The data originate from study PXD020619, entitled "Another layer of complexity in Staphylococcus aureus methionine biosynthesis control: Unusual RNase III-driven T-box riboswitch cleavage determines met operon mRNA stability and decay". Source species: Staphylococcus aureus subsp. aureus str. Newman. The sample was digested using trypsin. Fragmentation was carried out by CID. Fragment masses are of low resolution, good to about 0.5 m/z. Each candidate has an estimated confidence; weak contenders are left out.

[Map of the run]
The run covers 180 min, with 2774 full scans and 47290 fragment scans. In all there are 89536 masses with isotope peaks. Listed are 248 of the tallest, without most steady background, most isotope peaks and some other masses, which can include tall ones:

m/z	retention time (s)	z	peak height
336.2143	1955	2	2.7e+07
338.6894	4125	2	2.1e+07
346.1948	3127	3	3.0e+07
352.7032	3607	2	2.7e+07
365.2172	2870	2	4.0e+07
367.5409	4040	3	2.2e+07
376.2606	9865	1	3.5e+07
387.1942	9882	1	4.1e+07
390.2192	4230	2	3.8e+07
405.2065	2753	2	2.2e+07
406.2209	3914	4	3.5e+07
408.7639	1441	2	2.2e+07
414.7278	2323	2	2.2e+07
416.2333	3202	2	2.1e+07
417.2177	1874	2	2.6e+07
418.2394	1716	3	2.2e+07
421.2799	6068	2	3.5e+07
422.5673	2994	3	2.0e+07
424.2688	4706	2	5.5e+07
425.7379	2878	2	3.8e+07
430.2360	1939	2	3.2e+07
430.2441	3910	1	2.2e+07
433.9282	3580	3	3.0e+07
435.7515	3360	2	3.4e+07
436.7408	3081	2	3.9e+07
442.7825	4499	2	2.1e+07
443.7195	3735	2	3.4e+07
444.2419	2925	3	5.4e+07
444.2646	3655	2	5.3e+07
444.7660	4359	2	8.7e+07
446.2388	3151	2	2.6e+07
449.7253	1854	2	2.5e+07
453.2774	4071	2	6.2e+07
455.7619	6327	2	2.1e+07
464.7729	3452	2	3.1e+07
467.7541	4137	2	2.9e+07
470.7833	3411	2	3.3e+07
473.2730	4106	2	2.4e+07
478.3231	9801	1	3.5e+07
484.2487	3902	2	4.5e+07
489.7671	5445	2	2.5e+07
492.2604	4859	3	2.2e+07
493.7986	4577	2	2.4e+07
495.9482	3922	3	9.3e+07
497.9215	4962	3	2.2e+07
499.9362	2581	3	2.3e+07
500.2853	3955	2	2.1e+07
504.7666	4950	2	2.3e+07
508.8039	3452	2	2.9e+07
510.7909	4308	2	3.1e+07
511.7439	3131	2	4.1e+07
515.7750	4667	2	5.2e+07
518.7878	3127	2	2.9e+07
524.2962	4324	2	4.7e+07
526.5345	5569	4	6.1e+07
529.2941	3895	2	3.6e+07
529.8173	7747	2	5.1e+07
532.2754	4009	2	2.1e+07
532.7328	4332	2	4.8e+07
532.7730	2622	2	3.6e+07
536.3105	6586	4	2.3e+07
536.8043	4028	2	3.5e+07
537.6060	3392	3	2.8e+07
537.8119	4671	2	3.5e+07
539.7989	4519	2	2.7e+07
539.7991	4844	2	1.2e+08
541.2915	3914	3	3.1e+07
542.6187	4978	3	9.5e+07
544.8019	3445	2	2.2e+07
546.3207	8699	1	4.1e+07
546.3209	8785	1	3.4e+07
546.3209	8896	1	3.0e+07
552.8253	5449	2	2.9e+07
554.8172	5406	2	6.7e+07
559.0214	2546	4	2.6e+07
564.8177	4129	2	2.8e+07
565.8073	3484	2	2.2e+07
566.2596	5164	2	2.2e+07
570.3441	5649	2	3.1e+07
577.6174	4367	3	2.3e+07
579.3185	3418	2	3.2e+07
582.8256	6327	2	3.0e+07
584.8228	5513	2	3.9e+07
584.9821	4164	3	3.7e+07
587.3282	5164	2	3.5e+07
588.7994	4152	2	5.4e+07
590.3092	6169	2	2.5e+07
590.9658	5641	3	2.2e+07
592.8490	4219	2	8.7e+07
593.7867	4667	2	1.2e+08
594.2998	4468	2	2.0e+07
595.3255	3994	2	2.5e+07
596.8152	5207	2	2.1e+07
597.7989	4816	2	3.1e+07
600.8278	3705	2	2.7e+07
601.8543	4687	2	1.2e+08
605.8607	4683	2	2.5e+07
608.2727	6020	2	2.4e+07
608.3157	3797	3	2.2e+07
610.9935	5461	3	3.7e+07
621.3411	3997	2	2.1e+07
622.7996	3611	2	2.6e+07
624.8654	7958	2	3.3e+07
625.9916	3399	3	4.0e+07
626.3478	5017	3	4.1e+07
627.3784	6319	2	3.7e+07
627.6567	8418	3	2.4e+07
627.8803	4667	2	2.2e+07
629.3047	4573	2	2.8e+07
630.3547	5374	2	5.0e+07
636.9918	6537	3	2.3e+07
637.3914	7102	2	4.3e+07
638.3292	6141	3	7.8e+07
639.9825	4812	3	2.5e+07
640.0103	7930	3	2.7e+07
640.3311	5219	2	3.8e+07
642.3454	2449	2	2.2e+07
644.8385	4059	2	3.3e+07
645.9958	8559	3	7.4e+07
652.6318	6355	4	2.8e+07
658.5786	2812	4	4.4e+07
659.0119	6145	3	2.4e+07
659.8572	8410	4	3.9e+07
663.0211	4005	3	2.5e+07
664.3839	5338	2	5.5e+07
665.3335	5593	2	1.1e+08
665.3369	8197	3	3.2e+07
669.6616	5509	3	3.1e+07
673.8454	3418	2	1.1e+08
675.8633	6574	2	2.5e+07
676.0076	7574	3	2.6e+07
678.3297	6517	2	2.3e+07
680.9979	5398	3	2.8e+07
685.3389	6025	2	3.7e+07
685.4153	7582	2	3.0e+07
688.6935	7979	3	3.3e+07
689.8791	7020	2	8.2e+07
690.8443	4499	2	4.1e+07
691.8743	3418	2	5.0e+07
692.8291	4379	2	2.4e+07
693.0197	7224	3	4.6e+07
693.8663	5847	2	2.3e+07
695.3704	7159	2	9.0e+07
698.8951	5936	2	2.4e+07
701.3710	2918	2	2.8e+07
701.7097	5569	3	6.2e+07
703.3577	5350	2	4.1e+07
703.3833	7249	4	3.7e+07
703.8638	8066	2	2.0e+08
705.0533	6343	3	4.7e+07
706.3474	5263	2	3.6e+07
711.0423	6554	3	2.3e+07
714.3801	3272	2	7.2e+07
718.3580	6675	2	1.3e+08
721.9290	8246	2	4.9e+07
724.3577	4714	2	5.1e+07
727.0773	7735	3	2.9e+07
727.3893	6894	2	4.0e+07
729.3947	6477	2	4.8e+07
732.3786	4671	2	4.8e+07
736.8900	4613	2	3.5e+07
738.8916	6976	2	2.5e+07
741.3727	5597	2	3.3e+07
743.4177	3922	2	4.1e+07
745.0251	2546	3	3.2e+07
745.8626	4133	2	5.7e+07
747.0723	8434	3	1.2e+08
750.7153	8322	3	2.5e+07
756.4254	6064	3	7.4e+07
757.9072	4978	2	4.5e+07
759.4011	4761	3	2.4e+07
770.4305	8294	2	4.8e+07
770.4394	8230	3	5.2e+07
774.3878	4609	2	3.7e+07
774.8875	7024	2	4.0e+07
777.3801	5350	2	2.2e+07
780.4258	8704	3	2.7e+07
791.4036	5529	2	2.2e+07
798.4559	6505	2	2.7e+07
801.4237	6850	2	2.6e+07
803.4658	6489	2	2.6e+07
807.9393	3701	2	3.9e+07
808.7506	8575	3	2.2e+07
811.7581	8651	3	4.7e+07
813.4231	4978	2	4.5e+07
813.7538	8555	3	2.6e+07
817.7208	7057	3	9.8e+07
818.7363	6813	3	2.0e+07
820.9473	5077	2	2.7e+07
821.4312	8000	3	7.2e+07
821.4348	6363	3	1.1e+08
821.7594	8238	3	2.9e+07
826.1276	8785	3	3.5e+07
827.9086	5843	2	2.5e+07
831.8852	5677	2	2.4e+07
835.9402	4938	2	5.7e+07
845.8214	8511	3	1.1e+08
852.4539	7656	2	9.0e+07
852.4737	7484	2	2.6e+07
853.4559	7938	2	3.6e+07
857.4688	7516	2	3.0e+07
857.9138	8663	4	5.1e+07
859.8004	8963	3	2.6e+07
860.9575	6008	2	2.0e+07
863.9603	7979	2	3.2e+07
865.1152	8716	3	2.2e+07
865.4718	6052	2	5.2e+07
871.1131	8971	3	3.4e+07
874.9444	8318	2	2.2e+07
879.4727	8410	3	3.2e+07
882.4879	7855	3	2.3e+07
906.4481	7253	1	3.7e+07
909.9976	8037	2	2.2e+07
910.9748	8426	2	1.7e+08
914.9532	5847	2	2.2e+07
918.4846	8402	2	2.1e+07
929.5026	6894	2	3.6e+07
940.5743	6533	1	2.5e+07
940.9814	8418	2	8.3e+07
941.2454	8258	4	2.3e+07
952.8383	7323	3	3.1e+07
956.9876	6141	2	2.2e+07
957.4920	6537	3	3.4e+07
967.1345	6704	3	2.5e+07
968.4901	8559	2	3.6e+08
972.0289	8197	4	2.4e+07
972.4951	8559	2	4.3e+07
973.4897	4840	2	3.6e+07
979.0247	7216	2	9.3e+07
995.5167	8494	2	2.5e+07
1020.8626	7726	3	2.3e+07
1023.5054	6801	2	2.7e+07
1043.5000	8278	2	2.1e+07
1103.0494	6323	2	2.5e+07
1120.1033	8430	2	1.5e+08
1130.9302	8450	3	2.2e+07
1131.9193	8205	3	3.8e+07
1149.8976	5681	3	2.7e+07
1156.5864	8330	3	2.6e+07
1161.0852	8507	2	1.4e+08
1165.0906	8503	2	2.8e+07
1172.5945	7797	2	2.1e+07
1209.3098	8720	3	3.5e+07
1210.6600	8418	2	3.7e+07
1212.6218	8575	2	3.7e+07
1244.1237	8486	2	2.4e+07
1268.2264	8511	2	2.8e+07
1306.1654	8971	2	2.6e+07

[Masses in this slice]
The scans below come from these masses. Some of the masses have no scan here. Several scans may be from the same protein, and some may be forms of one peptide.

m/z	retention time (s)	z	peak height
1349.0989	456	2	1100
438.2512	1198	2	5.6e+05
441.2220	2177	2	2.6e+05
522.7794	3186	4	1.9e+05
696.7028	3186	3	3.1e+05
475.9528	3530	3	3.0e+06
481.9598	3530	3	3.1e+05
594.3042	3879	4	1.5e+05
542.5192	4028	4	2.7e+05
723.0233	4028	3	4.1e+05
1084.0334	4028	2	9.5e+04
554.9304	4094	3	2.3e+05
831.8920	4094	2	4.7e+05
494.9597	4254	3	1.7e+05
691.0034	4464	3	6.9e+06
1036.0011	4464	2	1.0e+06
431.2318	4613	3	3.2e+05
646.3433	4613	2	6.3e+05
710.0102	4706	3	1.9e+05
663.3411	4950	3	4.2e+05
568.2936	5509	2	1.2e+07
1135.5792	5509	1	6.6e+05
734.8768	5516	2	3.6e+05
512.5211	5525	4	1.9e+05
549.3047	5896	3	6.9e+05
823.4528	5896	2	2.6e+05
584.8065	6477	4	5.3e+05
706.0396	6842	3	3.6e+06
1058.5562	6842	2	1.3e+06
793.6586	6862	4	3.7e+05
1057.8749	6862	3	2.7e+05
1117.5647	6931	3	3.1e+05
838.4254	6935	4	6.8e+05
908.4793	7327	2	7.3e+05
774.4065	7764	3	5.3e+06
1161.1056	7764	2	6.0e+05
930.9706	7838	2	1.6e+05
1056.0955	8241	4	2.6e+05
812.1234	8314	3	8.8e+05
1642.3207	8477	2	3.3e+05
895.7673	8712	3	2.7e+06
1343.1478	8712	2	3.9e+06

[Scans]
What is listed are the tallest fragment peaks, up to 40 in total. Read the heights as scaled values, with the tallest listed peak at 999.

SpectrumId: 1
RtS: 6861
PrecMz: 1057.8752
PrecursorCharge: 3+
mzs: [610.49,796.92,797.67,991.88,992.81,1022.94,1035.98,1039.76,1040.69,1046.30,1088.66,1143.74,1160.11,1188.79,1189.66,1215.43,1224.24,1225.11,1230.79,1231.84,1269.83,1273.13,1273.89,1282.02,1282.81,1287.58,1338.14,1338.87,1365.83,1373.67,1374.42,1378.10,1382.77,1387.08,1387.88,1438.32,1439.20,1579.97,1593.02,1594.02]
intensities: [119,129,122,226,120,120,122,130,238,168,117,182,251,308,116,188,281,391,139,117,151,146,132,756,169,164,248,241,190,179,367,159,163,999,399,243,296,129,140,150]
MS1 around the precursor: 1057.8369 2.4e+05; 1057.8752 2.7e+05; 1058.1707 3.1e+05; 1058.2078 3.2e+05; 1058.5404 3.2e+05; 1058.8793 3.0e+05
Leading candidate: TVAKPIDEFTSGGFEPILTESYQADKVTK 90%
Peak annotations:
- y25^2, 1387.08
- y23^2, 1282.02
- y22^2, 1224.24
- y24^2, 1338.14
- y18^2, 991.88
- y12, 1382.77
- y11, 1269.83
- y14 isotope, 1594.02
- y14, 1593.02
- y9, 1039.76
- y14^2, 796.92
- y19^2, 1035.98
- b6, 610.49

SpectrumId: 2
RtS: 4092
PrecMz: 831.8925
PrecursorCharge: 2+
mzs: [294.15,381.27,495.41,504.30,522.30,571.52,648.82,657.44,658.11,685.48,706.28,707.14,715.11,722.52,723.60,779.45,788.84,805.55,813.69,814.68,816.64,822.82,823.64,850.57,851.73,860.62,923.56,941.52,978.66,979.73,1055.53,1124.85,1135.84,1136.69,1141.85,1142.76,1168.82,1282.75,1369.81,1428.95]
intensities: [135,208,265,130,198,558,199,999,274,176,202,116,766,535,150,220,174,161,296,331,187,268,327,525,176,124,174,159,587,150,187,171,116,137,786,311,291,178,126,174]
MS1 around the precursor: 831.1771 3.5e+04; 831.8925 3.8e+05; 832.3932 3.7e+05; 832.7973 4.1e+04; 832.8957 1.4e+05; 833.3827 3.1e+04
Leading candidate: SFDGDYKQNINSFK 99%
Peak annotations:
- y11^2, 657.44
- y9, 1141.85
- y12^2, 715.11
- y8, 978.66
- y9^2, 571.52
- y6, 722.52
- y7, 850.57
- y9 isotope, 1142.76
- y4, 495.41
- y3, 381.27
- b5, 522.30
- b9, 1055.53
- b11, 1282.75
- b6 or b12^2, 685.48
- y7 isotope, 851.73
- y12, 1428.95
- y13^2, 788.84
- b8-H2O, 923.56
- b8, 941.52
- y6 isotope, 723.60
- y8 isotope, 979.73
- b5-H2O, 504.30
- b12, 1369.81

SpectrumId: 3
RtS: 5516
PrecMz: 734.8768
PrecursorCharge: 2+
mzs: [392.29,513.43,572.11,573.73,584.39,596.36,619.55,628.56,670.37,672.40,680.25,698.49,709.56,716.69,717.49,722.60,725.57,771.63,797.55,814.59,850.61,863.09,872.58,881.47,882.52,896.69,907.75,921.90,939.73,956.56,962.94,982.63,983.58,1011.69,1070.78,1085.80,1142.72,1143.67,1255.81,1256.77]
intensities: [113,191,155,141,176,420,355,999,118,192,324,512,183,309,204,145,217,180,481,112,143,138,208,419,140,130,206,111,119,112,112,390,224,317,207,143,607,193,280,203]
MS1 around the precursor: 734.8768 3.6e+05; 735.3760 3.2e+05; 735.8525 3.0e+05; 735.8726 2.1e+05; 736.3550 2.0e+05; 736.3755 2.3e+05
Leading candidate: GGVIMDVVNAEQAR[Label:13C(6)15N(4)] 99%
Peak annotations:
- y11^2, 628.56
- y10, 1142.72
- y6, 698.49
- y7, 797.55
- y9, 1011.69
- y11, 1255.81
- y11 isotope, 1256.77
- y10 isotope, 1143.67
- b7, 672.40
- y4, 513.43
- b8, 771.63
- y5, 584.39
- y10^2, 572.11
- b11, 1085.80
- y8, 896.69
- b10, 956.56

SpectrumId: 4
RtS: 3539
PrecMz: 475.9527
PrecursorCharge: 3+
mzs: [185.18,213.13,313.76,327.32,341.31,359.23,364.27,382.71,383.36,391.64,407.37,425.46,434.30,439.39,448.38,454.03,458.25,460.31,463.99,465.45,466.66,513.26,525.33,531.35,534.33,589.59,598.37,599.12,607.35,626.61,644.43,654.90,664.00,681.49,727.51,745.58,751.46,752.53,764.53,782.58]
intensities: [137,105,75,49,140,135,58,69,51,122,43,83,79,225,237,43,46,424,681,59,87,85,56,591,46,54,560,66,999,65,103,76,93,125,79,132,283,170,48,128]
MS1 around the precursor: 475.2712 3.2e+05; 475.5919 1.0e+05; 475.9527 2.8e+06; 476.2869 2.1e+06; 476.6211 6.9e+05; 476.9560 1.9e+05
Leading candidate: VIKNPETIATAIR 99%
Peak annotations:
- y11^2, 607.35
- y5, 531.35
- y11-H2O^2, 598.37
- y4, 460.31
- b8^2, 448.38
- b8-H2O^2, 439.39
- b3 or b6^2, 341.31
- a2, 185.18
- y3, 359.23
- y7, 745.58
- b7, 782.58
- b6, 681.49
- b7^2, 391.64
- b2, 213.13
- y6, 644.43
- y12^2, 664.00
- y5-H2O, 513.26
- y7-H2O, 727.51
- y12-H2O^2, 654.90
- y6-H2O^2, 313.76
- b7-H2O^2, 382.71
- b12^2, 626.61
- y7-H2O^2, 364.27
- b10-H2O^2, 525.33
- b7-H2O, 764.53

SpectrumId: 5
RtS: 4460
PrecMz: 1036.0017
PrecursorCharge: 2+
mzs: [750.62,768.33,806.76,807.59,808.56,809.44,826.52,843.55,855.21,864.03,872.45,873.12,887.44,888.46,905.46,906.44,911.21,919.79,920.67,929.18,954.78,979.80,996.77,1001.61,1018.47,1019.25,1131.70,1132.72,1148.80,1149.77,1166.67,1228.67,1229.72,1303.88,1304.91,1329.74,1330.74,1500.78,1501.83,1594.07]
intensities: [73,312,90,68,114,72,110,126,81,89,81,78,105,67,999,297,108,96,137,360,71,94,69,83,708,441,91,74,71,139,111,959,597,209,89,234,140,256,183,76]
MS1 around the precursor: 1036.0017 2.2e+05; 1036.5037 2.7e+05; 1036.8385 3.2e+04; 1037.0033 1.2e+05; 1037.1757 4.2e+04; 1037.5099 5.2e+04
Leading candidate: LTLNEGNTPLIHC[Carbamidomethyl]ENMSK 99%
Peak annotations:
- y7, 905.46
- y10, 1228.67
- y8, 1018.47
- y10 isotope, 1229.72
- y16^2, 929.18
- y6, 768.33
- y7 isotope, 906.44
- y13, 1500.78
- y11, 1329.74
- b12, 1303.88
- y13 isotope, 1501.83
- y11 isotope, 1330.74
- b11-NH3, 1149.77
- b8, 843.55
- b11, 1166.67
- b8-NH3, 826.52
- y7-H2O, 887.44
- y17^2, 979.80
- y9, 1131.70
- b12 isotope, 1304.91
- y15^2, 872.45
- y9 isotope, 1132.72
- b11-H2O, 1148.80

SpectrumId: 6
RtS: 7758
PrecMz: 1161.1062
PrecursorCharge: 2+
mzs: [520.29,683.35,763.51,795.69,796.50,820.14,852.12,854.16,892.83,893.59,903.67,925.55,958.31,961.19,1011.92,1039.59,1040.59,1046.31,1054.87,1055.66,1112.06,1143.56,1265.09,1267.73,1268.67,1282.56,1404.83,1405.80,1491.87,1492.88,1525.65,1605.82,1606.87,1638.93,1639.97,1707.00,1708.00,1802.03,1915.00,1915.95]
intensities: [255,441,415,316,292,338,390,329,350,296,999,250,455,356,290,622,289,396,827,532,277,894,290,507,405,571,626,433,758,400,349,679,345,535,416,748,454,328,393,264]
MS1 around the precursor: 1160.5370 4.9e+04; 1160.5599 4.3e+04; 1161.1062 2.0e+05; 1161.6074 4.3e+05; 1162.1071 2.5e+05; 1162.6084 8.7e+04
Leading candidate: VLSTDVTNSHDINELYLFLK 99%
Peak annotations:
- y15^2, 903.67
- y12, 1491.87
- y14, 1707.00
- y13, 1605.82
- y11, 1404.83
- y8, 1039.59
- b12, 1282.56
- b15, 1638.93
- y10, 1267.73
- b17^2, 958.31
- y14 isotope, 1708.00
- y5, 683.35
- y11 isotope, 1405.80
- b15 isotope, 1639.97
- b14^2, 763.51
- y10 isotope, 1268.67
- y12 isotope, 1492.88
- b17, 1915.00
- y16^2, 961.19
- b14, 1525.65
- y13 isotope, 1606.87
- b15^2, 820.14
- y14^2, 854.16
- b16, 1802.03
- y17^2, 1011.92
- y8 isotope, 1040.59
- y19^2, 1112.06
- b17 isotope, 1915.95
- y4, 520.29
- y7, 925.55

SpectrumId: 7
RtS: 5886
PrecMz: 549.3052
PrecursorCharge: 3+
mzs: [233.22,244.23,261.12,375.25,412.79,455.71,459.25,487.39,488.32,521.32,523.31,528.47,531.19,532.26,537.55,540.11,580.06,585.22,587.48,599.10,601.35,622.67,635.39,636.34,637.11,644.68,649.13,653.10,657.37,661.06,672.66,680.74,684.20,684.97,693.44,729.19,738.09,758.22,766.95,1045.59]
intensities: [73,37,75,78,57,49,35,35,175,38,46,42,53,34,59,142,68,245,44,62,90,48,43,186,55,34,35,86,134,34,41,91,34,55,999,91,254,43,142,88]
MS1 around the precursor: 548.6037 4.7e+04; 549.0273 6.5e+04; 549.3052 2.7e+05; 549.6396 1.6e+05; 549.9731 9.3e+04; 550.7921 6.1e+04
Leading candidate: LFNGLKDEGAILMPK 99%
Peak annotations:
- y13^2, 693.44
- y12^2 or b12^2, 636.34
- y4, 488.32
- y14^2, 766.95
- y5, 601.35
- b10, 1045.59
- b2, 261.12
- a2, 233.22
- b11^2, 580.06
- b10^2, 523.31
- y2, 244.23
- b8^2, 459.25
- y9^2, 487.39

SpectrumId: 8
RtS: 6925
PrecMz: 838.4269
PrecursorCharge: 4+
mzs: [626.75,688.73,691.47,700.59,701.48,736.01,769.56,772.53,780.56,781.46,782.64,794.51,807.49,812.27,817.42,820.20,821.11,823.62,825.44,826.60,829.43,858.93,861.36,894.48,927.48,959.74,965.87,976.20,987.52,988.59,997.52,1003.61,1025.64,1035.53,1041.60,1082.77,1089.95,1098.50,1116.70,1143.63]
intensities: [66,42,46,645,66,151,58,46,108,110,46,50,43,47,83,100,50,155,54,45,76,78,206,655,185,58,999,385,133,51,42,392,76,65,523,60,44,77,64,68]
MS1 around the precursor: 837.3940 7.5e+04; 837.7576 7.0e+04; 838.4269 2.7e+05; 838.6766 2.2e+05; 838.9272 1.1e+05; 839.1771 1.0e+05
Leading candidate: KLNEINSDIQNMYAENQGLLETDKTIIDK 45%; or KINEINSDIQNMYAENQGLLETDKTIIDK 45%
Peak annotations (best match):
- y16^2, 894.48
- y18^2, 1041.60
- b17^2, 1003.61
- y17^2, 976.20
- b7-H2O, 781.46
- y15^2, 858.93
- y19^2, 1098.50
- y14^2, 794.51
- b7-H2O isotope, 782.64

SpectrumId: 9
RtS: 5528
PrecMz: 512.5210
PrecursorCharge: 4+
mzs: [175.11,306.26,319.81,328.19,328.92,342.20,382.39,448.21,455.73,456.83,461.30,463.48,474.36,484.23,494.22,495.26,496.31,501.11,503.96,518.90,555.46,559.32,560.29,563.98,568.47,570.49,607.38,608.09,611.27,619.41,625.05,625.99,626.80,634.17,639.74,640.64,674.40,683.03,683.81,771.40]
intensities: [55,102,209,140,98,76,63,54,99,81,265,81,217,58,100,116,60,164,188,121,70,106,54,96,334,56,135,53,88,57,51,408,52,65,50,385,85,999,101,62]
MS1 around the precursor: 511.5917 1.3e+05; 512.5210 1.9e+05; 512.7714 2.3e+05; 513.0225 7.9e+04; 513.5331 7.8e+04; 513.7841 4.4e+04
Leading candidate: KVKDVINDVDYFHALDR 99%
Peak annotations:
- y11^2, 683.03
- y10^2, 625.99
- y16^3, 640.64
- y9^2, 568.47
- y7^2, 461.30
- y4, 474.36
- a3, 328.19
- y15^3, 607.38
- y8^2, 518.90
- y5^2, 306.26
- y11^3, 455.73
- b10^2, 563.98
- y5, 611.27
- b6^2, 342.20
- b5, 570.49
- y1, 175.11

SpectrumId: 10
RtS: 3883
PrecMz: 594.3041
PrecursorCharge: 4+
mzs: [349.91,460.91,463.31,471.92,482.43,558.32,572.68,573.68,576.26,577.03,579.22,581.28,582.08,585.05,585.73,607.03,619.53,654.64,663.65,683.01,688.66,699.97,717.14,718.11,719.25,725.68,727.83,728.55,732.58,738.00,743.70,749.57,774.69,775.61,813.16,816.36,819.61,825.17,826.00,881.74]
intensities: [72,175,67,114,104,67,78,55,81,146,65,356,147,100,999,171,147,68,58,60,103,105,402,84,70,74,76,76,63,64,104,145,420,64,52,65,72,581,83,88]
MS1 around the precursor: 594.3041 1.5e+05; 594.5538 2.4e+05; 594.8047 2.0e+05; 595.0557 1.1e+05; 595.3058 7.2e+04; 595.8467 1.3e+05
Leading candidate: KAKPSTLTDGYYETSIHSFTK 99%
Peak annotations:
- y14^2, 825.17
- y13^2, 774.69
- y12^2, 717.14
- y8^2, 460.91
- y10^2, 607.03
- y5, 619.53
- y20^3, 749.57
- b9^2, 471.92
- y4, 482.43
- y11^2, 688.66
- y15^2, 881.74
- b13^2, 727.83
- y7, 819.61
- y6, 732.58

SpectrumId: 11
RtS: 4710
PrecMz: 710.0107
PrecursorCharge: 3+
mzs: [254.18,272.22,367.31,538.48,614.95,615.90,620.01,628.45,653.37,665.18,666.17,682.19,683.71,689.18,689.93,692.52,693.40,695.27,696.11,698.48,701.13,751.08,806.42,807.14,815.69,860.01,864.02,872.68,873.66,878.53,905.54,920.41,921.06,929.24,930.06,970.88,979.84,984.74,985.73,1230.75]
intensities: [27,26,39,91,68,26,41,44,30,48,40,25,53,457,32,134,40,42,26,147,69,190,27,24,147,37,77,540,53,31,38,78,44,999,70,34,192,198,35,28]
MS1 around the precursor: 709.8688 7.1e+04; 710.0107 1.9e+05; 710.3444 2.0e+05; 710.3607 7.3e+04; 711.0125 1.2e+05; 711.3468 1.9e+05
Leading candidate: [Carbamidomethyl]-LTLNEGNTPLIHC[Carbamidomethyl]ENMSK 35%
Peak annotations:
- y16^2, 929.24
- y15^2, 872.68
- y17^2, 979.84
- y13^2, 751.08
- y14^2, 815.69
- y10^2, 614.95
- y11^2, 665.18
- b5, 628.45
- b3-H2O, 367.31
- y7, 905.54
- b2-H2O, 254.18
- y14-H2O^2, 806.42
- b2, 272.22

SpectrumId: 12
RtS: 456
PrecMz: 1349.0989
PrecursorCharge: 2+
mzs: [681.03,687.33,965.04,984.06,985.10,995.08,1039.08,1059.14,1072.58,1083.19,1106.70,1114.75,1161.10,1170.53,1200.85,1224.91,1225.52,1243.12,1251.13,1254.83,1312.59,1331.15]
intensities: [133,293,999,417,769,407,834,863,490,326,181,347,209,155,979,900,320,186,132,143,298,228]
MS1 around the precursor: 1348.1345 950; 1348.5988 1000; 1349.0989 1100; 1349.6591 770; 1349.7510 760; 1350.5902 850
Leading candidate: no confident match

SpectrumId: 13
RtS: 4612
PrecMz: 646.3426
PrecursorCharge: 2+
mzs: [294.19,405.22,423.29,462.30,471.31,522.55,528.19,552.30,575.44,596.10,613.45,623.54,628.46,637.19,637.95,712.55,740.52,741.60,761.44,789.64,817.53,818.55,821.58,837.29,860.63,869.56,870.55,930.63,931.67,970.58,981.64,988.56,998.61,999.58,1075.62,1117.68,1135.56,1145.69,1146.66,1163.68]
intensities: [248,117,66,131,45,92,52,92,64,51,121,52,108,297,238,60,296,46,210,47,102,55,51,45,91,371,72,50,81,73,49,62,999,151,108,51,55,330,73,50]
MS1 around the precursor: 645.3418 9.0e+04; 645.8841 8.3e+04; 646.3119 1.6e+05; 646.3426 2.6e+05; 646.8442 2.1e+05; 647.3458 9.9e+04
Leading candidate: RWQGLVEEFK 99%
Peak annotations:
- b8, 998.61
- b7, 869.56
- b9, 1145.69
- precursor-H2O^2, 637.19
- b6, 740.52
- y2, 294.19
- b8 isotope, 999.58
- a5, 613.45
- y3-H2O, 405.22
- y4, 552.30
- y8-H2O, 931.67
- a8, 970.58
- b9 isotope, 1146.66
- b7 isotope, 870.55
- y3, 423.29
- a6, 712.55
- y9, 1135.56
- b5-H2O, 623.54
- y7, 821.58
- b8-NH3, 981.64
- b6 isotope, 741.60
- b3, 471.31

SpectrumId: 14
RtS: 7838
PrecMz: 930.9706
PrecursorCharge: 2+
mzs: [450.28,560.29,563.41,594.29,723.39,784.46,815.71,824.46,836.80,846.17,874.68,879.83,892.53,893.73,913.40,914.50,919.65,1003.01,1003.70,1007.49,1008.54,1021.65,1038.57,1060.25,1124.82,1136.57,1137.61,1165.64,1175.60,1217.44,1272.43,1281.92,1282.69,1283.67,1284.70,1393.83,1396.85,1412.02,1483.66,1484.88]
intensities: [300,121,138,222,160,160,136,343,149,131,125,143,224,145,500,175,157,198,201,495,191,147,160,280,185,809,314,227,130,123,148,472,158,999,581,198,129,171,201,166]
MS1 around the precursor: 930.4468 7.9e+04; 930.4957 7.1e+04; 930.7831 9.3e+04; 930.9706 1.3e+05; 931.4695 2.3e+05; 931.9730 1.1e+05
Leading candidate: LYTSLFEDSEIITMAK 99%
Peak annotations:
- y11, 1283.67
- y10, 1136.57
- y11 isotope, 1284.70
- y9, 1007.49
- y10 isotope, 1137.61
- y4, 450.28
- y8, 892.53
- y13, 1483.66
- b12-H2O, 1393.83
- y9 isotope, 1008.54
- b9-H2O, 1038.57
- y8 isotope, 893.73
- y5, 563.41
- y12, 1396.85
- y15^2, 874.68
- b5-H2O, 560.29

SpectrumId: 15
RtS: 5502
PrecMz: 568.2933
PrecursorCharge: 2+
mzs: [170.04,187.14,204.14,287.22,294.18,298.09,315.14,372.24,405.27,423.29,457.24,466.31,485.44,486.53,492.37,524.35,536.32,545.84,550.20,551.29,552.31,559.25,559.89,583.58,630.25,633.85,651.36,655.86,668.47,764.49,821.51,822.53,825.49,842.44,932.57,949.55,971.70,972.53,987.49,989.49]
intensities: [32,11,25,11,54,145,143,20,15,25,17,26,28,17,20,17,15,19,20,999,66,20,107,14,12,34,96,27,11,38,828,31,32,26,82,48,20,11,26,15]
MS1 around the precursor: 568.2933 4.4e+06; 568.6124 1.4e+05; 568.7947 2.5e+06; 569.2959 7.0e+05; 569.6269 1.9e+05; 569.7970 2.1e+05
Compared with scan 13, this peptide measures about 156.10 Da lighter. The peaks in common include scan 13's y2, y3 and y7. Moved by the same mass: that scan's b3 to 315.14 (b2 here), b8 to 842.44 (b7 here), b9 to 989.49 (b8 here).
Leading candidate: WQGLVEEFK 99%
Peak annotations:
- y7, 821.51
- b2-NH3, 298.09
- b2, 315.14
- y5, 651.36
- y8-NH3, 932.57
- y2, 294.18
- y8, 949.55
- y6, 764.49
- b7-NH3, 825.49
- y7 isotope, 822.53
- b4, 485.44
- y8-H2O^2, 466.31
- b7, 842.44
- y3, 423.29
- b3, 372.24
- precursor-H2O^2, 559.25
- b8, 989.49
- a2, 287.22

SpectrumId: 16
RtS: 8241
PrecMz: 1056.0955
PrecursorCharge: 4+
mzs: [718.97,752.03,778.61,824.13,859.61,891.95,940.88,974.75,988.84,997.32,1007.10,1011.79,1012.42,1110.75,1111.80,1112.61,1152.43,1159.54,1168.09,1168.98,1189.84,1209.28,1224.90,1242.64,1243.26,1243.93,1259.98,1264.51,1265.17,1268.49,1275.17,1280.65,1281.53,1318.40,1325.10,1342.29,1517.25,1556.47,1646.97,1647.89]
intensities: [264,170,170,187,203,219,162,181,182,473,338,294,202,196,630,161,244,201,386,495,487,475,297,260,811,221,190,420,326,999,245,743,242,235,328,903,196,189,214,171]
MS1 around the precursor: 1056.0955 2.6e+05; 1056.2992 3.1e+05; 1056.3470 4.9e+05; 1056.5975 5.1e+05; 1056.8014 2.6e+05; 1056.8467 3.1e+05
Leading candidate: VVAILTGNGLK[Label:13C(6)15N(2)]DPDTAISLLDNPIK[Label:13C(6)15N(2)]PLPNDK[Label:13C(6)15N(2)]DSIIDYIK[Label:13C(6)15N(2)] 99%
Peak annotations:
- y22^2, 1268.49
- y35^3, 1280.65
- y19^2, 1111.80
- b12, 1189.84
- y33^3, 1209.28
- y17^2, 997.32
- b36^3, 1264.51
- y20^2, 1168.09
- y23^2, 1325.10
- y21^2, 1224.90
- y27^3, 1011.79
- y12^2, 718.97
- y36^3, 1318.40
- y15^2 or b26^3, 891.95
- y14, 1646.97
- y7, 859.61
- y9, 1110.75
- y27^2, 1517.25
- b30^2, 1556.47
- y14^2, 824.13
- y8, 974.75
- y14 isotope, 1647.89
- b15^2, 752.03
- y25^3, 940.88

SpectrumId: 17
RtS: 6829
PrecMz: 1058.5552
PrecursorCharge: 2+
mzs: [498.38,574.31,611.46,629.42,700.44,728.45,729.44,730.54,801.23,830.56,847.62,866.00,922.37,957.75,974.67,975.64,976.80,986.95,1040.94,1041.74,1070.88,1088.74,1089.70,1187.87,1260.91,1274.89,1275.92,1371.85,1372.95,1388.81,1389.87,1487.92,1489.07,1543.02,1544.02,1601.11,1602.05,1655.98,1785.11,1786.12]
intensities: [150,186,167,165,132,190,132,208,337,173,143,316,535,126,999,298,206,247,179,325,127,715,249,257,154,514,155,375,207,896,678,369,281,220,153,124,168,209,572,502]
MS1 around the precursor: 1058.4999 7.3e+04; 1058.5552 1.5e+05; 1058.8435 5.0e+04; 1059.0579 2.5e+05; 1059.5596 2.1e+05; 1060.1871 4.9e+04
Leading candidate: SGEIELVNSVNPFRIEGQK 99%
Peak annotations:
- y8, 974.67
- y12, 1388.81
- y9, 1088.74
- y12 isotope, 1389.87
- b16, 1785.11
- y16^2, 922.37
- y11, 1274.89
- b16 isotope, 1786.12
- y12-NH3, 1371.85
- y13, 1487.92
- y14^2, 801.23
- y8 isotope, 975.64
- y13 isotope, 1489.07
- y10, 1187.87
- y9 isotope, 1089.70
- y17^2, 986.95
- b14, 1543.02
- b15, 1655.98
- y6, 730.54
- y12-NH3 isotope, 1372.95
- b7, 728.45
- y5, 574.31
- b6-H2O, 611.46
- b6, 629.42
- y11 isotope, 1275.92
- b14 isotope, 1544.02
- b5-H2O, 498.38
- a7, 700.44
- y14, 1601.11

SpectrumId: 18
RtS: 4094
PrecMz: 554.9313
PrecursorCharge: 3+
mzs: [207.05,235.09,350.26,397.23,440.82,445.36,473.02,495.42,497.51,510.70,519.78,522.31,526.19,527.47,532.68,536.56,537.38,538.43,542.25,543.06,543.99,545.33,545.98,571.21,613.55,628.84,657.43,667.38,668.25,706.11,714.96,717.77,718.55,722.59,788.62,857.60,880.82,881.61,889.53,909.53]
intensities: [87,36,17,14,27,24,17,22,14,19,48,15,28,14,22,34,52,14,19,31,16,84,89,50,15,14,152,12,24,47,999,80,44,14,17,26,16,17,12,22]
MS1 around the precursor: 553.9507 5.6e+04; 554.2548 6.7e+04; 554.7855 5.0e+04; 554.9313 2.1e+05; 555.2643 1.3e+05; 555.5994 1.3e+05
The same neutral mass as scan 2, in a different charge state and at about the same time. The peaks in common include that scan's y4, y11^2 and y12^2.
Leading candidate: SFDGDYKQNINSFK 99%
Peak annotations:
- y12^2, 714.96
- y11^2, 657.43
- a2, 207.05
- y12-H2O^2, 706.11
- b2, 235.09
- y13^3, 526.19
- y4, 495.42

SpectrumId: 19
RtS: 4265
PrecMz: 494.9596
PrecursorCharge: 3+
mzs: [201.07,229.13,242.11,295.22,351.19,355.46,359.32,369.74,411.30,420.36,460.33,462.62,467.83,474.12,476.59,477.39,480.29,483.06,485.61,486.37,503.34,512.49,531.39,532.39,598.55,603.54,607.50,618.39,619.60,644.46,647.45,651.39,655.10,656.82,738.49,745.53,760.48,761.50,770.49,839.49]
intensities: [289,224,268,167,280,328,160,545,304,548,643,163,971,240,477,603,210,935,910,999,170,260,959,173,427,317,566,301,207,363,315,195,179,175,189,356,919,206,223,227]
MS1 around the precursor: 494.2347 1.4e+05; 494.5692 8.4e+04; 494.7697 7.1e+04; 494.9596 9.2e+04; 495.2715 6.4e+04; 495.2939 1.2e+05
Compared with scan 4, the neutral mass is about 57.02 Da heavier. The peaks in common include scan 4's y3, y4, y5, y6, y7 and y11^2. Moved by the same mass, divided by the ion's charge: scan 4's b6 to 738.49, b7 to 839.49, b7^2 to 420.36.
Leading candidate: [Carbamidomethyl]-VIKNPETIATAIR 65%
Peak annotations:
- y9^2, 486.37
- y5, 531.39
- y4, 460.33
- y11^2, 607.50
- b7^2, 420.36
- b6^2, 369.74
- b11^2, 598.55
- y6, 644.46
- y7, 745.53
- b9^2 or b4, 512.49
- b7, 839.49
- b6, 738.49
- b12^2 or y12-H2O^2, 655.10
- y5 isotope, 532.39
- b9-H2O^2, 503.34
- y3, 359.32

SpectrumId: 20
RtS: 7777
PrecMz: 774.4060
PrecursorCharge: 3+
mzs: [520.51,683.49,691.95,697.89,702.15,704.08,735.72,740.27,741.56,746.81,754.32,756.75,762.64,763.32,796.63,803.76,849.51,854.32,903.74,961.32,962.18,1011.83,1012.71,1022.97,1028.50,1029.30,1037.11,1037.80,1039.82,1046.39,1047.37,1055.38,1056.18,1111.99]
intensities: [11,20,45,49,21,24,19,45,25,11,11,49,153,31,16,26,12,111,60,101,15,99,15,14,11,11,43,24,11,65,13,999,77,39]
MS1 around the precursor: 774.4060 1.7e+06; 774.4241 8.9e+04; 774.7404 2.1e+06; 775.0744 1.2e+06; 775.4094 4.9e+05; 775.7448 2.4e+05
Same neutral mass as scan 6, at another charge and at about the same time. Shared peaks include scan 6's b14^2, y14^2, y15^2, y16^2 and y17^2.
Leading candidate: VLSTDVTNSHDINELYLFLK 99%
Peak annotations:
- y18^2, 1055.38
- y14^2, 854.32
- y16^2, 961.32
- y17^2, 1011.83
- y15^2, 903.74
- b14^2, 763.32
- y13^2, 803.76
- y19^3, 741.56

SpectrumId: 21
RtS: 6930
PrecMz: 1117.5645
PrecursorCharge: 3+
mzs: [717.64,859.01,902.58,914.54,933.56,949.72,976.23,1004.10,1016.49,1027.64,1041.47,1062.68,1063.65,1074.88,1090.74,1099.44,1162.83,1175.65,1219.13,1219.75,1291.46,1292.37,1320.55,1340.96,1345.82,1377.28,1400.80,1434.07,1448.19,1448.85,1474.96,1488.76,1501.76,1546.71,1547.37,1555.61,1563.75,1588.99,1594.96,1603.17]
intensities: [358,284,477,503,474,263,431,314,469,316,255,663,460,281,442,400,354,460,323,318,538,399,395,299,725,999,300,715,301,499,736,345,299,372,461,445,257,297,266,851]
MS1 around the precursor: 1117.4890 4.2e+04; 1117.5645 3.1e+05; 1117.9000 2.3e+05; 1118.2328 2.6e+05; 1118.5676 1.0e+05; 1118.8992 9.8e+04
Leading candidate: KLNEINSDIQNMYAENQGLLETDKTIIDK 50%; or KINEINSDIQNMYAENQGLLETDKTIIDK 50%
Peak annotations (best match):
- y24^2, 1377.28
- b28^2, 1603.17
- y12, 1345.82
- y25^2, 1434.07
- y9, 1062.68
- b8, 914.54
- y8, 933.56
- y9 isotope, 1063.65
- y10, 1175.65
- y27^2, 1555.61
- y17^2, 976.23
- y23^2, 1320.55
- y6, 717.64
- y20^2, 1162.83
- b26^2, 1488.76
- y21^2, 1219.13
- b9, 1027.64
- b12, 1400.80
- y15^2, 859.01
- y28^3, 1074.88
- b13, 1563.75
- y18^2, 1041.47

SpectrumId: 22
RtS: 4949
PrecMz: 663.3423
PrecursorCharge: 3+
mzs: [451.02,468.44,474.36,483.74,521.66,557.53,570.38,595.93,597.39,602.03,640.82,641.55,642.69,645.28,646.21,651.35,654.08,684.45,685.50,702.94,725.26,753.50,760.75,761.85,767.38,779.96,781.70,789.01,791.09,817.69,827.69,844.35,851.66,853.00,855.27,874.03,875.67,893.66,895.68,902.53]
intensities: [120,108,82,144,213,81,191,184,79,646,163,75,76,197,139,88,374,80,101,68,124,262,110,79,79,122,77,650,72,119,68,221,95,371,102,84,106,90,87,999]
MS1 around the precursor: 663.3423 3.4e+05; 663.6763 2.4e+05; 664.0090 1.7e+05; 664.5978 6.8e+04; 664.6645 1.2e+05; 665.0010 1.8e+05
Leading candidate: AIVQATTHYQDYELIGR[Label:13C(6)15N(4)] 99%
Peak annotations:
- y15^2 or b16^2, 902.53
- y13^2, 789.01
- y14^2, 853.00
- y12^2, 753.50
- b14^2, 817.69
- y6, 760.75
- y4, 468.44
- y7, 875.67
- b7, 685.50
- b16-H2O^2 or y15-H2O^2, 893.66
- b15^2, 874.03
- b10^2, 557.53
- y5, 597.39
- y11^2, 702.94

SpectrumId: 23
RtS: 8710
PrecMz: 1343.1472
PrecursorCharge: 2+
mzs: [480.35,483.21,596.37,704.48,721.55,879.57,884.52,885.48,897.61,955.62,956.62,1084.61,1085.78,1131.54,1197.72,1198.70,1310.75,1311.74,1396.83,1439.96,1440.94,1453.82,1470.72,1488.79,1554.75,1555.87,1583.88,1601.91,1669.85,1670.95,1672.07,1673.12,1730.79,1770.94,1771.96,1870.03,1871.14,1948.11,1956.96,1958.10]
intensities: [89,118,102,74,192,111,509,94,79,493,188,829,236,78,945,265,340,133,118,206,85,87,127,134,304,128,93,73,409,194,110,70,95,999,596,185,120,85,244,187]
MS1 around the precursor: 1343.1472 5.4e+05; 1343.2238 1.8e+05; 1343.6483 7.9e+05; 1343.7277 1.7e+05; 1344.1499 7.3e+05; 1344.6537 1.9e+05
Leading candidate: ESNGLIDSVTDDEILEAYQLMTTK 99%
Peak annotations:
- y15, 1770.94
- y10, 1197.72
- y9, 1084.61
- y15 isotope, 1771.96
- y7, 884.52
- y8, 955.62
- y14, 1669.85
- y11, 1310.75
- y13, 1554.75
- y10 isotope, 1198.70
- y17, 1956.96
- y9 isotope, 1085.78
- y12, 1439.96
- y14 isotope, 1670.95
- y6, 721.55
- y8 isotope, 956.62
- y17 isotope, 1958.10
- y16, 1870.03
- b14, 1488.79
- y11 isotope, 1311.74
- y13 isotope, 1555.87
- b14-H2O, 1470.72
- y16 isotope, 1871.14
- b5-H2O, 483.21
- b6-H2O, 596.37
- b16, 1730.79
- y7 isotope, 885.48
- b15-H2O, 1583.88
- y4, 480.35
- y12 isotope, 1440.94
- b9-H2O, 897.61
- b11, 1131.54
- y6-NH3, 704.48
- b15, 1601.91

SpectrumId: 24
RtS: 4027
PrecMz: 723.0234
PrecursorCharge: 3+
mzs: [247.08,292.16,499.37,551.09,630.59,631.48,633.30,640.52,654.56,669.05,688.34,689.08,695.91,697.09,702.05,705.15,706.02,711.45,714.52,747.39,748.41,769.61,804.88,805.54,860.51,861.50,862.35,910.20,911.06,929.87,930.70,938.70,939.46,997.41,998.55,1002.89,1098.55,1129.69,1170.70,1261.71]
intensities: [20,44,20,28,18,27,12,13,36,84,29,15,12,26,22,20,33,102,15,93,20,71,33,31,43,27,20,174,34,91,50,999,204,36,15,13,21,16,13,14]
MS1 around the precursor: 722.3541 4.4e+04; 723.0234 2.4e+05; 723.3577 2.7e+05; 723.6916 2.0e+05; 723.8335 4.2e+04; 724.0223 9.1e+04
Leading candidate: YKGPIAFEYTHINNNTER 99%
Peak annotations:
- y16^2, 938.70
- y15^2, 910.20
- y6, 747.39
- y16-NH3^2 or y16-H2O^2, 929.87
- y17^3, 669.05
- y12^2, 769.61
- b2, 292.16
- y7, 860.51
- y8, 997.41
- b11^2, 654.56
- y13^2, 804.88
- y10^2, 631.48
- b12-H2O^2, 702.05
- y9, 1098.55
- y8^2, 499.37
- y6 isotope, 748.41
- y8 isotope, 998.55
- y10, 1261.71
- b10, 1170.70
- y5, 633.30

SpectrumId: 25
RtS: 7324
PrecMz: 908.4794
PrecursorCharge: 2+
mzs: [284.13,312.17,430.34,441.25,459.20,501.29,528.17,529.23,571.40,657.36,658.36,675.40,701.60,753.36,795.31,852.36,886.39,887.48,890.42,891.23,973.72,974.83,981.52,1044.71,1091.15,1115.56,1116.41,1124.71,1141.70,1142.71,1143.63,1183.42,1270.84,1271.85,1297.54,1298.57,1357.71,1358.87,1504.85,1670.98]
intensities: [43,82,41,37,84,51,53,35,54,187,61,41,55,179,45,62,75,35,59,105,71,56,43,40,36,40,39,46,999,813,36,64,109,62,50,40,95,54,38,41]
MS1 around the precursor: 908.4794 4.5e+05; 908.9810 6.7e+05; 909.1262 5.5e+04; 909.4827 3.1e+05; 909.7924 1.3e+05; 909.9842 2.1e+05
Leading candidate: [Delta:H(2)C(2)]-EGVFSEPASNASIAGLIK 70%
Peak annotations:
- y12, 1141.70
- y12 isotope, 1142.71
- b6-H2O, 657.36
- y15^2, 753.36
- y13, 1270.84
- y14, 1357.71
- b4, 459.20
- b3, 312.17
- y9, 886.39
- y10, 973.72
- y13 isotope, 1271.85
- b6-H2O isotope, 658.36
- y10 isotope, 974.83
- y7, 701.60
- y14 isotope, 1358.87
- y12^2, 571.40
- b5-H2O, 528.17
- y5, 501.29
- b13-H2O, 1297.54
- y12-NH3, 1124.71
- a3, 284.13
- y4, 430.34
- b6, 675.40
- y11, 1044.71
- b11, 1115.56
- y15, 1504.85
- b4-H2O, 441.25
- y9 isotope, 887.48

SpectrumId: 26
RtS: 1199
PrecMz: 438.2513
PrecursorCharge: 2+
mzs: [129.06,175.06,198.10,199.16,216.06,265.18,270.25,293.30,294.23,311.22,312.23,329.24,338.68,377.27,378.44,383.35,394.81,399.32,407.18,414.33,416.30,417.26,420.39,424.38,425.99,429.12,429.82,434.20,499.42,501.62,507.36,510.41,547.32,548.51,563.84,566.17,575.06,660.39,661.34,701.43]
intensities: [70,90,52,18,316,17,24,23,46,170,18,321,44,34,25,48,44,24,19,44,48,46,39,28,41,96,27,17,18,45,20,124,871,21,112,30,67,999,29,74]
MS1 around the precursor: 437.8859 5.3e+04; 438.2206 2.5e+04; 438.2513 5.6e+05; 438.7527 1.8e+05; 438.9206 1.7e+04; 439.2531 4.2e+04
Leading candidate: SKIIGSDR 99%
Peak annotations:
- y6, 660.39
- y5, 547.32
- b3, 329.24
- b2, 216.06
- b3-H2O, 311.22
- precursor-H2O^2, 429.12
- y1, 175.06
- b7, 701.43
- b2-H2O, 198.10
- y4-H2O, 416.30
- a4, 414.33
- y7^2, 394.81
- y3, 377.27
- y6 isotope, 661.34
- b4-H2O, 424.38
- y5 isotope, 548.51
- b5, 499.42

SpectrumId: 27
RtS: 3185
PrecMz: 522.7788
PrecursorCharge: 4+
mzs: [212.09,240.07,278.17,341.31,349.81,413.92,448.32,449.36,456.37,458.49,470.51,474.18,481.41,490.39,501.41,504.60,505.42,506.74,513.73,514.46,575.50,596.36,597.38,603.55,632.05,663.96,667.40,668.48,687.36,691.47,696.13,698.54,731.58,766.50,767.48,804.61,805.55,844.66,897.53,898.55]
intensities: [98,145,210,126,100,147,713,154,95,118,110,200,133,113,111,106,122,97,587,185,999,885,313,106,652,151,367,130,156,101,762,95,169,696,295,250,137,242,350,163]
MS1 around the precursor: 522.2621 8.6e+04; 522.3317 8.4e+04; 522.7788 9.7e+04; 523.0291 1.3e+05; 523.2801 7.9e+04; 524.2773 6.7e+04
Leading candidate: VKDNLQQISTQINDKSEK 90%
Peak annotations:
- y10^2, 575.50
- y12^2, 696.13
- y11^2, 632.05
- b9^2, 513.73
- y4-NH3, 474.18
- y17^3, 663.96
- b7^2, 413.92
- y8^2, 481.41
- b8^2, 470.51
- b6^2, 349.81
- b6, 698.54

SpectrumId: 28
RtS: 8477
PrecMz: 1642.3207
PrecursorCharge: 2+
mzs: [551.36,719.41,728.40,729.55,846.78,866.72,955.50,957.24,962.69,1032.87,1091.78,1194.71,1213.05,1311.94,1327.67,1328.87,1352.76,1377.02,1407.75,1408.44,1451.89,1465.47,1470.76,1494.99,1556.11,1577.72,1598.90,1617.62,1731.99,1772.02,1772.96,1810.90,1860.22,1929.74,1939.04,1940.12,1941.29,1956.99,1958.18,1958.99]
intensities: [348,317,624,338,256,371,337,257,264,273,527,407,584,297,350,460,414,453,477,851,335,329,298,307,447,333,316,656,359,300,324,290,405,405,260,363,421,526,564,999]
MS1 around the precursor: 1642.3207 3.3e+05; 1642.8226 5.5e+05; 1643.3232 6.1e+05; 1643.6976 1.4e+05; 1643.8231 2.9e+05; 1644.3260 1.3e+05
Leading candidate: ATNALKESNGLIDSVTDDEILEAYQLMTTK 60%
Peak annotations:
- b7, 728.40
- y17 isotope, 1958.18
- y17, 1956.99
- b12-H2O, 1194.71
- y17-H2O isotope, 1940.12
- b13, 1327.67
- b7 isotope, 729.55
- y8, 955.50
- y17-H2O, 1939.04

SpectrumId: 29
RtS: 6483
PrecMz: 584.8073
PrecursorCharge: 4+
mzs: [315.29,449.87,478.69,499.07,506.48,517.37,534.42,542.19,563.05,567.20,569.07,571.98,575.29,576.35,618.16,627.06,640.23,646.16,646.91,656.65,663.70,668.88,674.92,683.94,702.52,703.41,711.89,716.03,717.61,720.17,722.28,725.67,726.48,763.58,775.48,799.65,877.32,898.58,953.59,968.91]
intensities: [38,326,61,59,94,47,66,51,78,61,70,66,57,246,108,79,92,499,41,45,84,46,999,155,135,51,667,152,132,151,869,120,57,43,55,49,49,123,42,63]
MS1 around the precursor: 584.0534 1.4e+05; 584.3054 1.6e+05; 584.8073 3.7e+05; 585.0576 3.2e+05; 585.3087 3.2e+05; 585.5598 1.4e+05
Leading candidate: WQGLVEEFKAHLPVNENTPK 99%
Peak annotations:
- y8^2 or y12^3, 449.87
- b12^2, 720.17
- y6, 702.52
- y19^3, 717.61
- y8, 898.58
- y16^3, 618.16
- y9^2, 506.48
- b11^2, 663.70
- b5-NH3, 567.20
- y6 isotope, 703.41
- b2, 315.29

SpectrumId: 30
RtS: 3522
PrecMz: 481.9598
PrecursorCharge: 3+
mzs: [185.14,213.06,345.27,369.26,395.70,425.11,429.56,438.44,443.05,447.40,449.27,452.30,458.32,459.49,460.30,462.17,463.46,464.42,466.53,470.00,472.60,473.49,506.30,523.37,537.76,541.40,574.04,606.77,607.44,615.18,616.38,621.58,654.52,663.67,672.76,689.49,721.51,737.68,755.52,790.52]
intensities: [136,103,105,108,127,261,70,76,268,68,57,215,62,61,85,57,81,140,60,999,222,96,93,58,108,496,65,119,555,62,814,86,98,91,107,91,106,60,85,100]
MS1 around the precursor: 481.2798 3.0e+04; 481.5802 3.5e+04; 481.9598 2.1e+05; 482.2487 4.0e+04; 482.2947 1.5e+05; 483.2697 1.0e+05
Leading candidate: VIK[Label:13C(6)15N(2)]NPETIATAIR[Label:13C(6)15N(4)] 99%
Peak annotations:
- y11^2, 616.38
- y11-H2O^2, 607.44
- y5, 541.40
- b8^2 or y4-H2O, 452.30
- y1, 185.14
- b7^2, 395.70
- y3, 369.26
- b6^2, 345.27
- b2, 213.06
- b7, 790.52
- y6, 654.52
- b6, 689.49
- b12-H2O^2, 621.58
- y7, 755.52
- b4, 463.46
- b11^2, 574.04
- y5-H2O, 523.37
- y12^3, 449.27

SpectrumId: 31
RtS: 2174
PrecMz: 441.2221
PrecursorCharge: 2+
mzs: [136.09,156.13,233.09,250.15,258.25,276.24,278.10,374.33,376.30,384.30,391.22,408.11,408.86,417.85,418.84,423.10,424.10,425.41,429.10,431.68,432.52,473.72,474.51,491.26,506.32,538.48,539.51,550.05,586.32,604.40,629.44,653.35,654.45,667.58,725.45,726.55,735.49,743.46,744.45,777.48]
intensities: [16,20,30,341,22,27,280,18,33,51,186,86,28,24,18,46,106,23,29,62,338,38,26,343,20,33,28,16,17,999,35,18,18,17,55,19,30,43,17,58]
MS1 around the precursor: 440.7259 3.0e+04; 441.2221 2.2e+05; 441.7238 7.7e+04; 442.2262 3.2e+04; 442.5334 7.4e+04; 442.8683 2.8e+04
Leading candidate: NYLDKTQ 99%
Peak annotations:
- y5, 604.40
- y4, 491.26
- a2, 250.15
- precursor-H2O^2, 432.52
- b2, 278.10
- b3, 391.22
- y6^2, 384.30
- y3, 376.30
- b6, 735.49
- b4, 506.32
- y5-H2O, 586.32
- Imm-Y, 136.09

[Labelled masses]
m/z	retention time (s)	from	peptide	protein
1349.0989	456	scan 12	unassigned	-
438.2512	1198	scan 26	SKIIGSDR	pdxS
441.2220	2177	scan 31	NYLDKTQ	Uncharacterized protein (A0A0H3KIY0)
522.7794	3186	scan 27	VKDNLQQISTQINDKSEK	Pyridoxal phosphate homeostasis protein (A0A0H3K8A7)
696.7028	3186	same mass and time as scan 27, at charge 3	VKDNLQQISTQINDKSEK	Pyridoxal phosphate homeostasis protein (A0A0H3K8A7)
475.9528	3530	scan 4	VIKNPETIATAIR	thrC
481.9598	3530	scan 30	VIK[Label:13C(6)15N(2)]NPETIATAIR[Label:13C(6)15N(4)]	thrC
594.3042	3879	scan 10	KAKPSTLTDGYYETSIHSFTK	xpt
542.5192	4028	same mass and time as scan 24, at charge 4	YKGPIAFEYTHINNNTER	odhA
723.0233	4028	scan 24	YKGPIAFEYTHINNNTER	odhA
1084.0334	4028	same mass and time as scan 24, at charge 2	YKGPIAFEYTHINNNTER	odhA
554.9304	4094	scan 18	SFDGDYKQNINSFK	Ferrichrome ABC transporter lipoprotein (A0A0H3K9U6)
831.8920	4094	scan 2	SFDGDYKQNINSFK	Ferrichrome ABC transporter lipoprotein (A0A0H3K9U6)
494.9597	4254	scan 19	[Carbamidomethyl]-VIKNPETIATAIR (uncertain)	thrC, if the peptide is right
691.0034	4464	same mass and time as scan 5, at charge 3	LTLNEGNTPLIHC[Carbamidomethyl]ENMSK	thrC
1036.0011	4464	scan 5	LTLNEGNTPLIHC[Carbamidomethyl]ENMSK	thrC
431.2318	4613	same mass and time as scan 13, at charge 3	RWQGLVEEFK	thrC
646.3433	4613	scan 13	RWQGLVEEFK	thrC
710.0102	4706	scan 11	[Carbamidomethyl]-LTLNEGNTPLIHC[Carbamidomethyl]ENMSK (only a guess)	thrC, if the peptide is right
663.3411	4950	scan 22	AIVQATTHYQDYELIGR[Label:13C(6)15N(4)]	pdxS
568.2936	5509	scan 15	WQGLVEEFK	thrC
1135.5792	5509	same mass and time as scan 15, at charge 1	WQGLVEEFK	thrC
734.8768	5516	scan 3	GGVIMDVVNAEQAR[Label:13C(6)15N(4)]	pdxS
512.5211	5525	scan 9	KVKDVINDVDYFHALDR	Pyridoxal phosphate homeostasis protein (A0A0H3K8A7)
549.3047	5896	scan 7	LFNGLKDEGAILMPK	Uncharacterized protein (A0A0H3KFY3)
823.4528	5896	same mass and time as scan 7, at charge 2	LFNGLKDEGAILMPK	Uncharacterized protein (A0A0H3KFY3)
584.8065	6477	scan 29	WQGLVEEFKAHLPVNENTPK	thrC
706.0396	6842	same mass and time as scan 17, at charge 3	SGEIELVNSVNPFRIEGQK	thrC
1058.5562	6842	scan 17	SGEIELVNSVNPFRIEGQK	thrC
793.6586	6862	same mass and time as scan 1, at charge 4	TVAKPIDEFTSGGFEPILTESYQADKVTK	odhA
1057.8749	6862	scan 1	TVAKPIDEFTSGGFEPILTESYQADKVTK	odhA
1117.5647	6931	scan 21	KLNEINSDIQNMYAENQGLLETDKTIIDK (I or L uncertain)	Uncharacterized protein (A0A0H3KIY0)
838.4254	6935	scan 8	KLNEINSDIQNMYAENQGLLETDKTIIDK (I or L uncertain)	Uncharacterized protein (A0A0H3KIY0)
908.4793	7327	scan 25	[Delta:H(2)C(2)]-EGVFSEPASNASIAGLIK (uncertain)	thrC, if the peptide is right
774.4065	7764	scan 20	VLSTDVTNSHDINELYLFLK	Uncharacterized protein (A0A0H3KIY0)
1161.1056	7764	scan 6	VLSTDVTNSHDINELYLFLK	Uncharacterized protein (A0A0H3KIY0)
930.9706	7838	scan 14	LYTSLFEDSEIITMAK	Uncharacterized protein (A0A0H3KFY3)
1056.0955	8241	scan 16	VVAILTGNGLK[Label:13C(6)15N(2)]DPDTAISLLDNPIK[Label:13C(6)15N(2)]PLPNDK[Label:13C(6)15N(2)]DSIIDYIK[Label:13C(6)15N(2)]	thrC
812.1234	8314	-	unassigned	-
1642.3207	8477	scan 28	ATNALKESNGLIDSVTDDEILEAYQLMTTK (uncertain)	thrC, if the peptide is right
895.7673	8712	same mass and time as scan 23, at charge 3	ESNGLIDSVTDDEILEAYQLMTTK	thrC
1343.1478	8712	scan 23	ESNGLIDSVTDDEILEAYQLMTTK	thrC

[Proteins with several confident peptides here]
- Scans 1 and 24: 2 peptides of 2-oxoglutarate dehydrogenase E1 component (odhA, A6QGW6). These scans cover residues 145-162 and 787-815 of its 932 residues.
- Scans 3, 22 and 26: 3 peptides of Pyridoxal 5'-phosphate synthase subunit PdxS (pdxS, A6QEH1). These scans cover residues 2-9, 20-33 and 251-267 of its 295 residues.
- Scans 4, 5, 13, 15, 16, 17, 23, 29 and 30: 8 peptides of Threonine synthase (thrC, A0A0H3KG89). These scans cover residues 3-41, 147-165, 230-242, 258-281 and 312-350 of its 353 residues. Scans 11, 19, 25 and 28 may belong here too.
- Scans 6, 8, 20, 21 and 31: 3 peptides of Uncharacterized protein (NWMN_2444, A0A0H3KIY0). These scans cover residues 30-85 of its 85 residues.
- Scans 7 and 14: 2 peptides of Uncharacterized protein (NWMN_1118, A0A0H3KFY3). These scans cover residues 22-37 and 93-107 of its 133 residues.
- Scans 9 and 27: 2 peptides of Pyridoxal phosphate homeostasis protein (NWMN_1098, A0A0H3K8A7). These scans cover residues 3-20 and 83-99 of its 224 residues.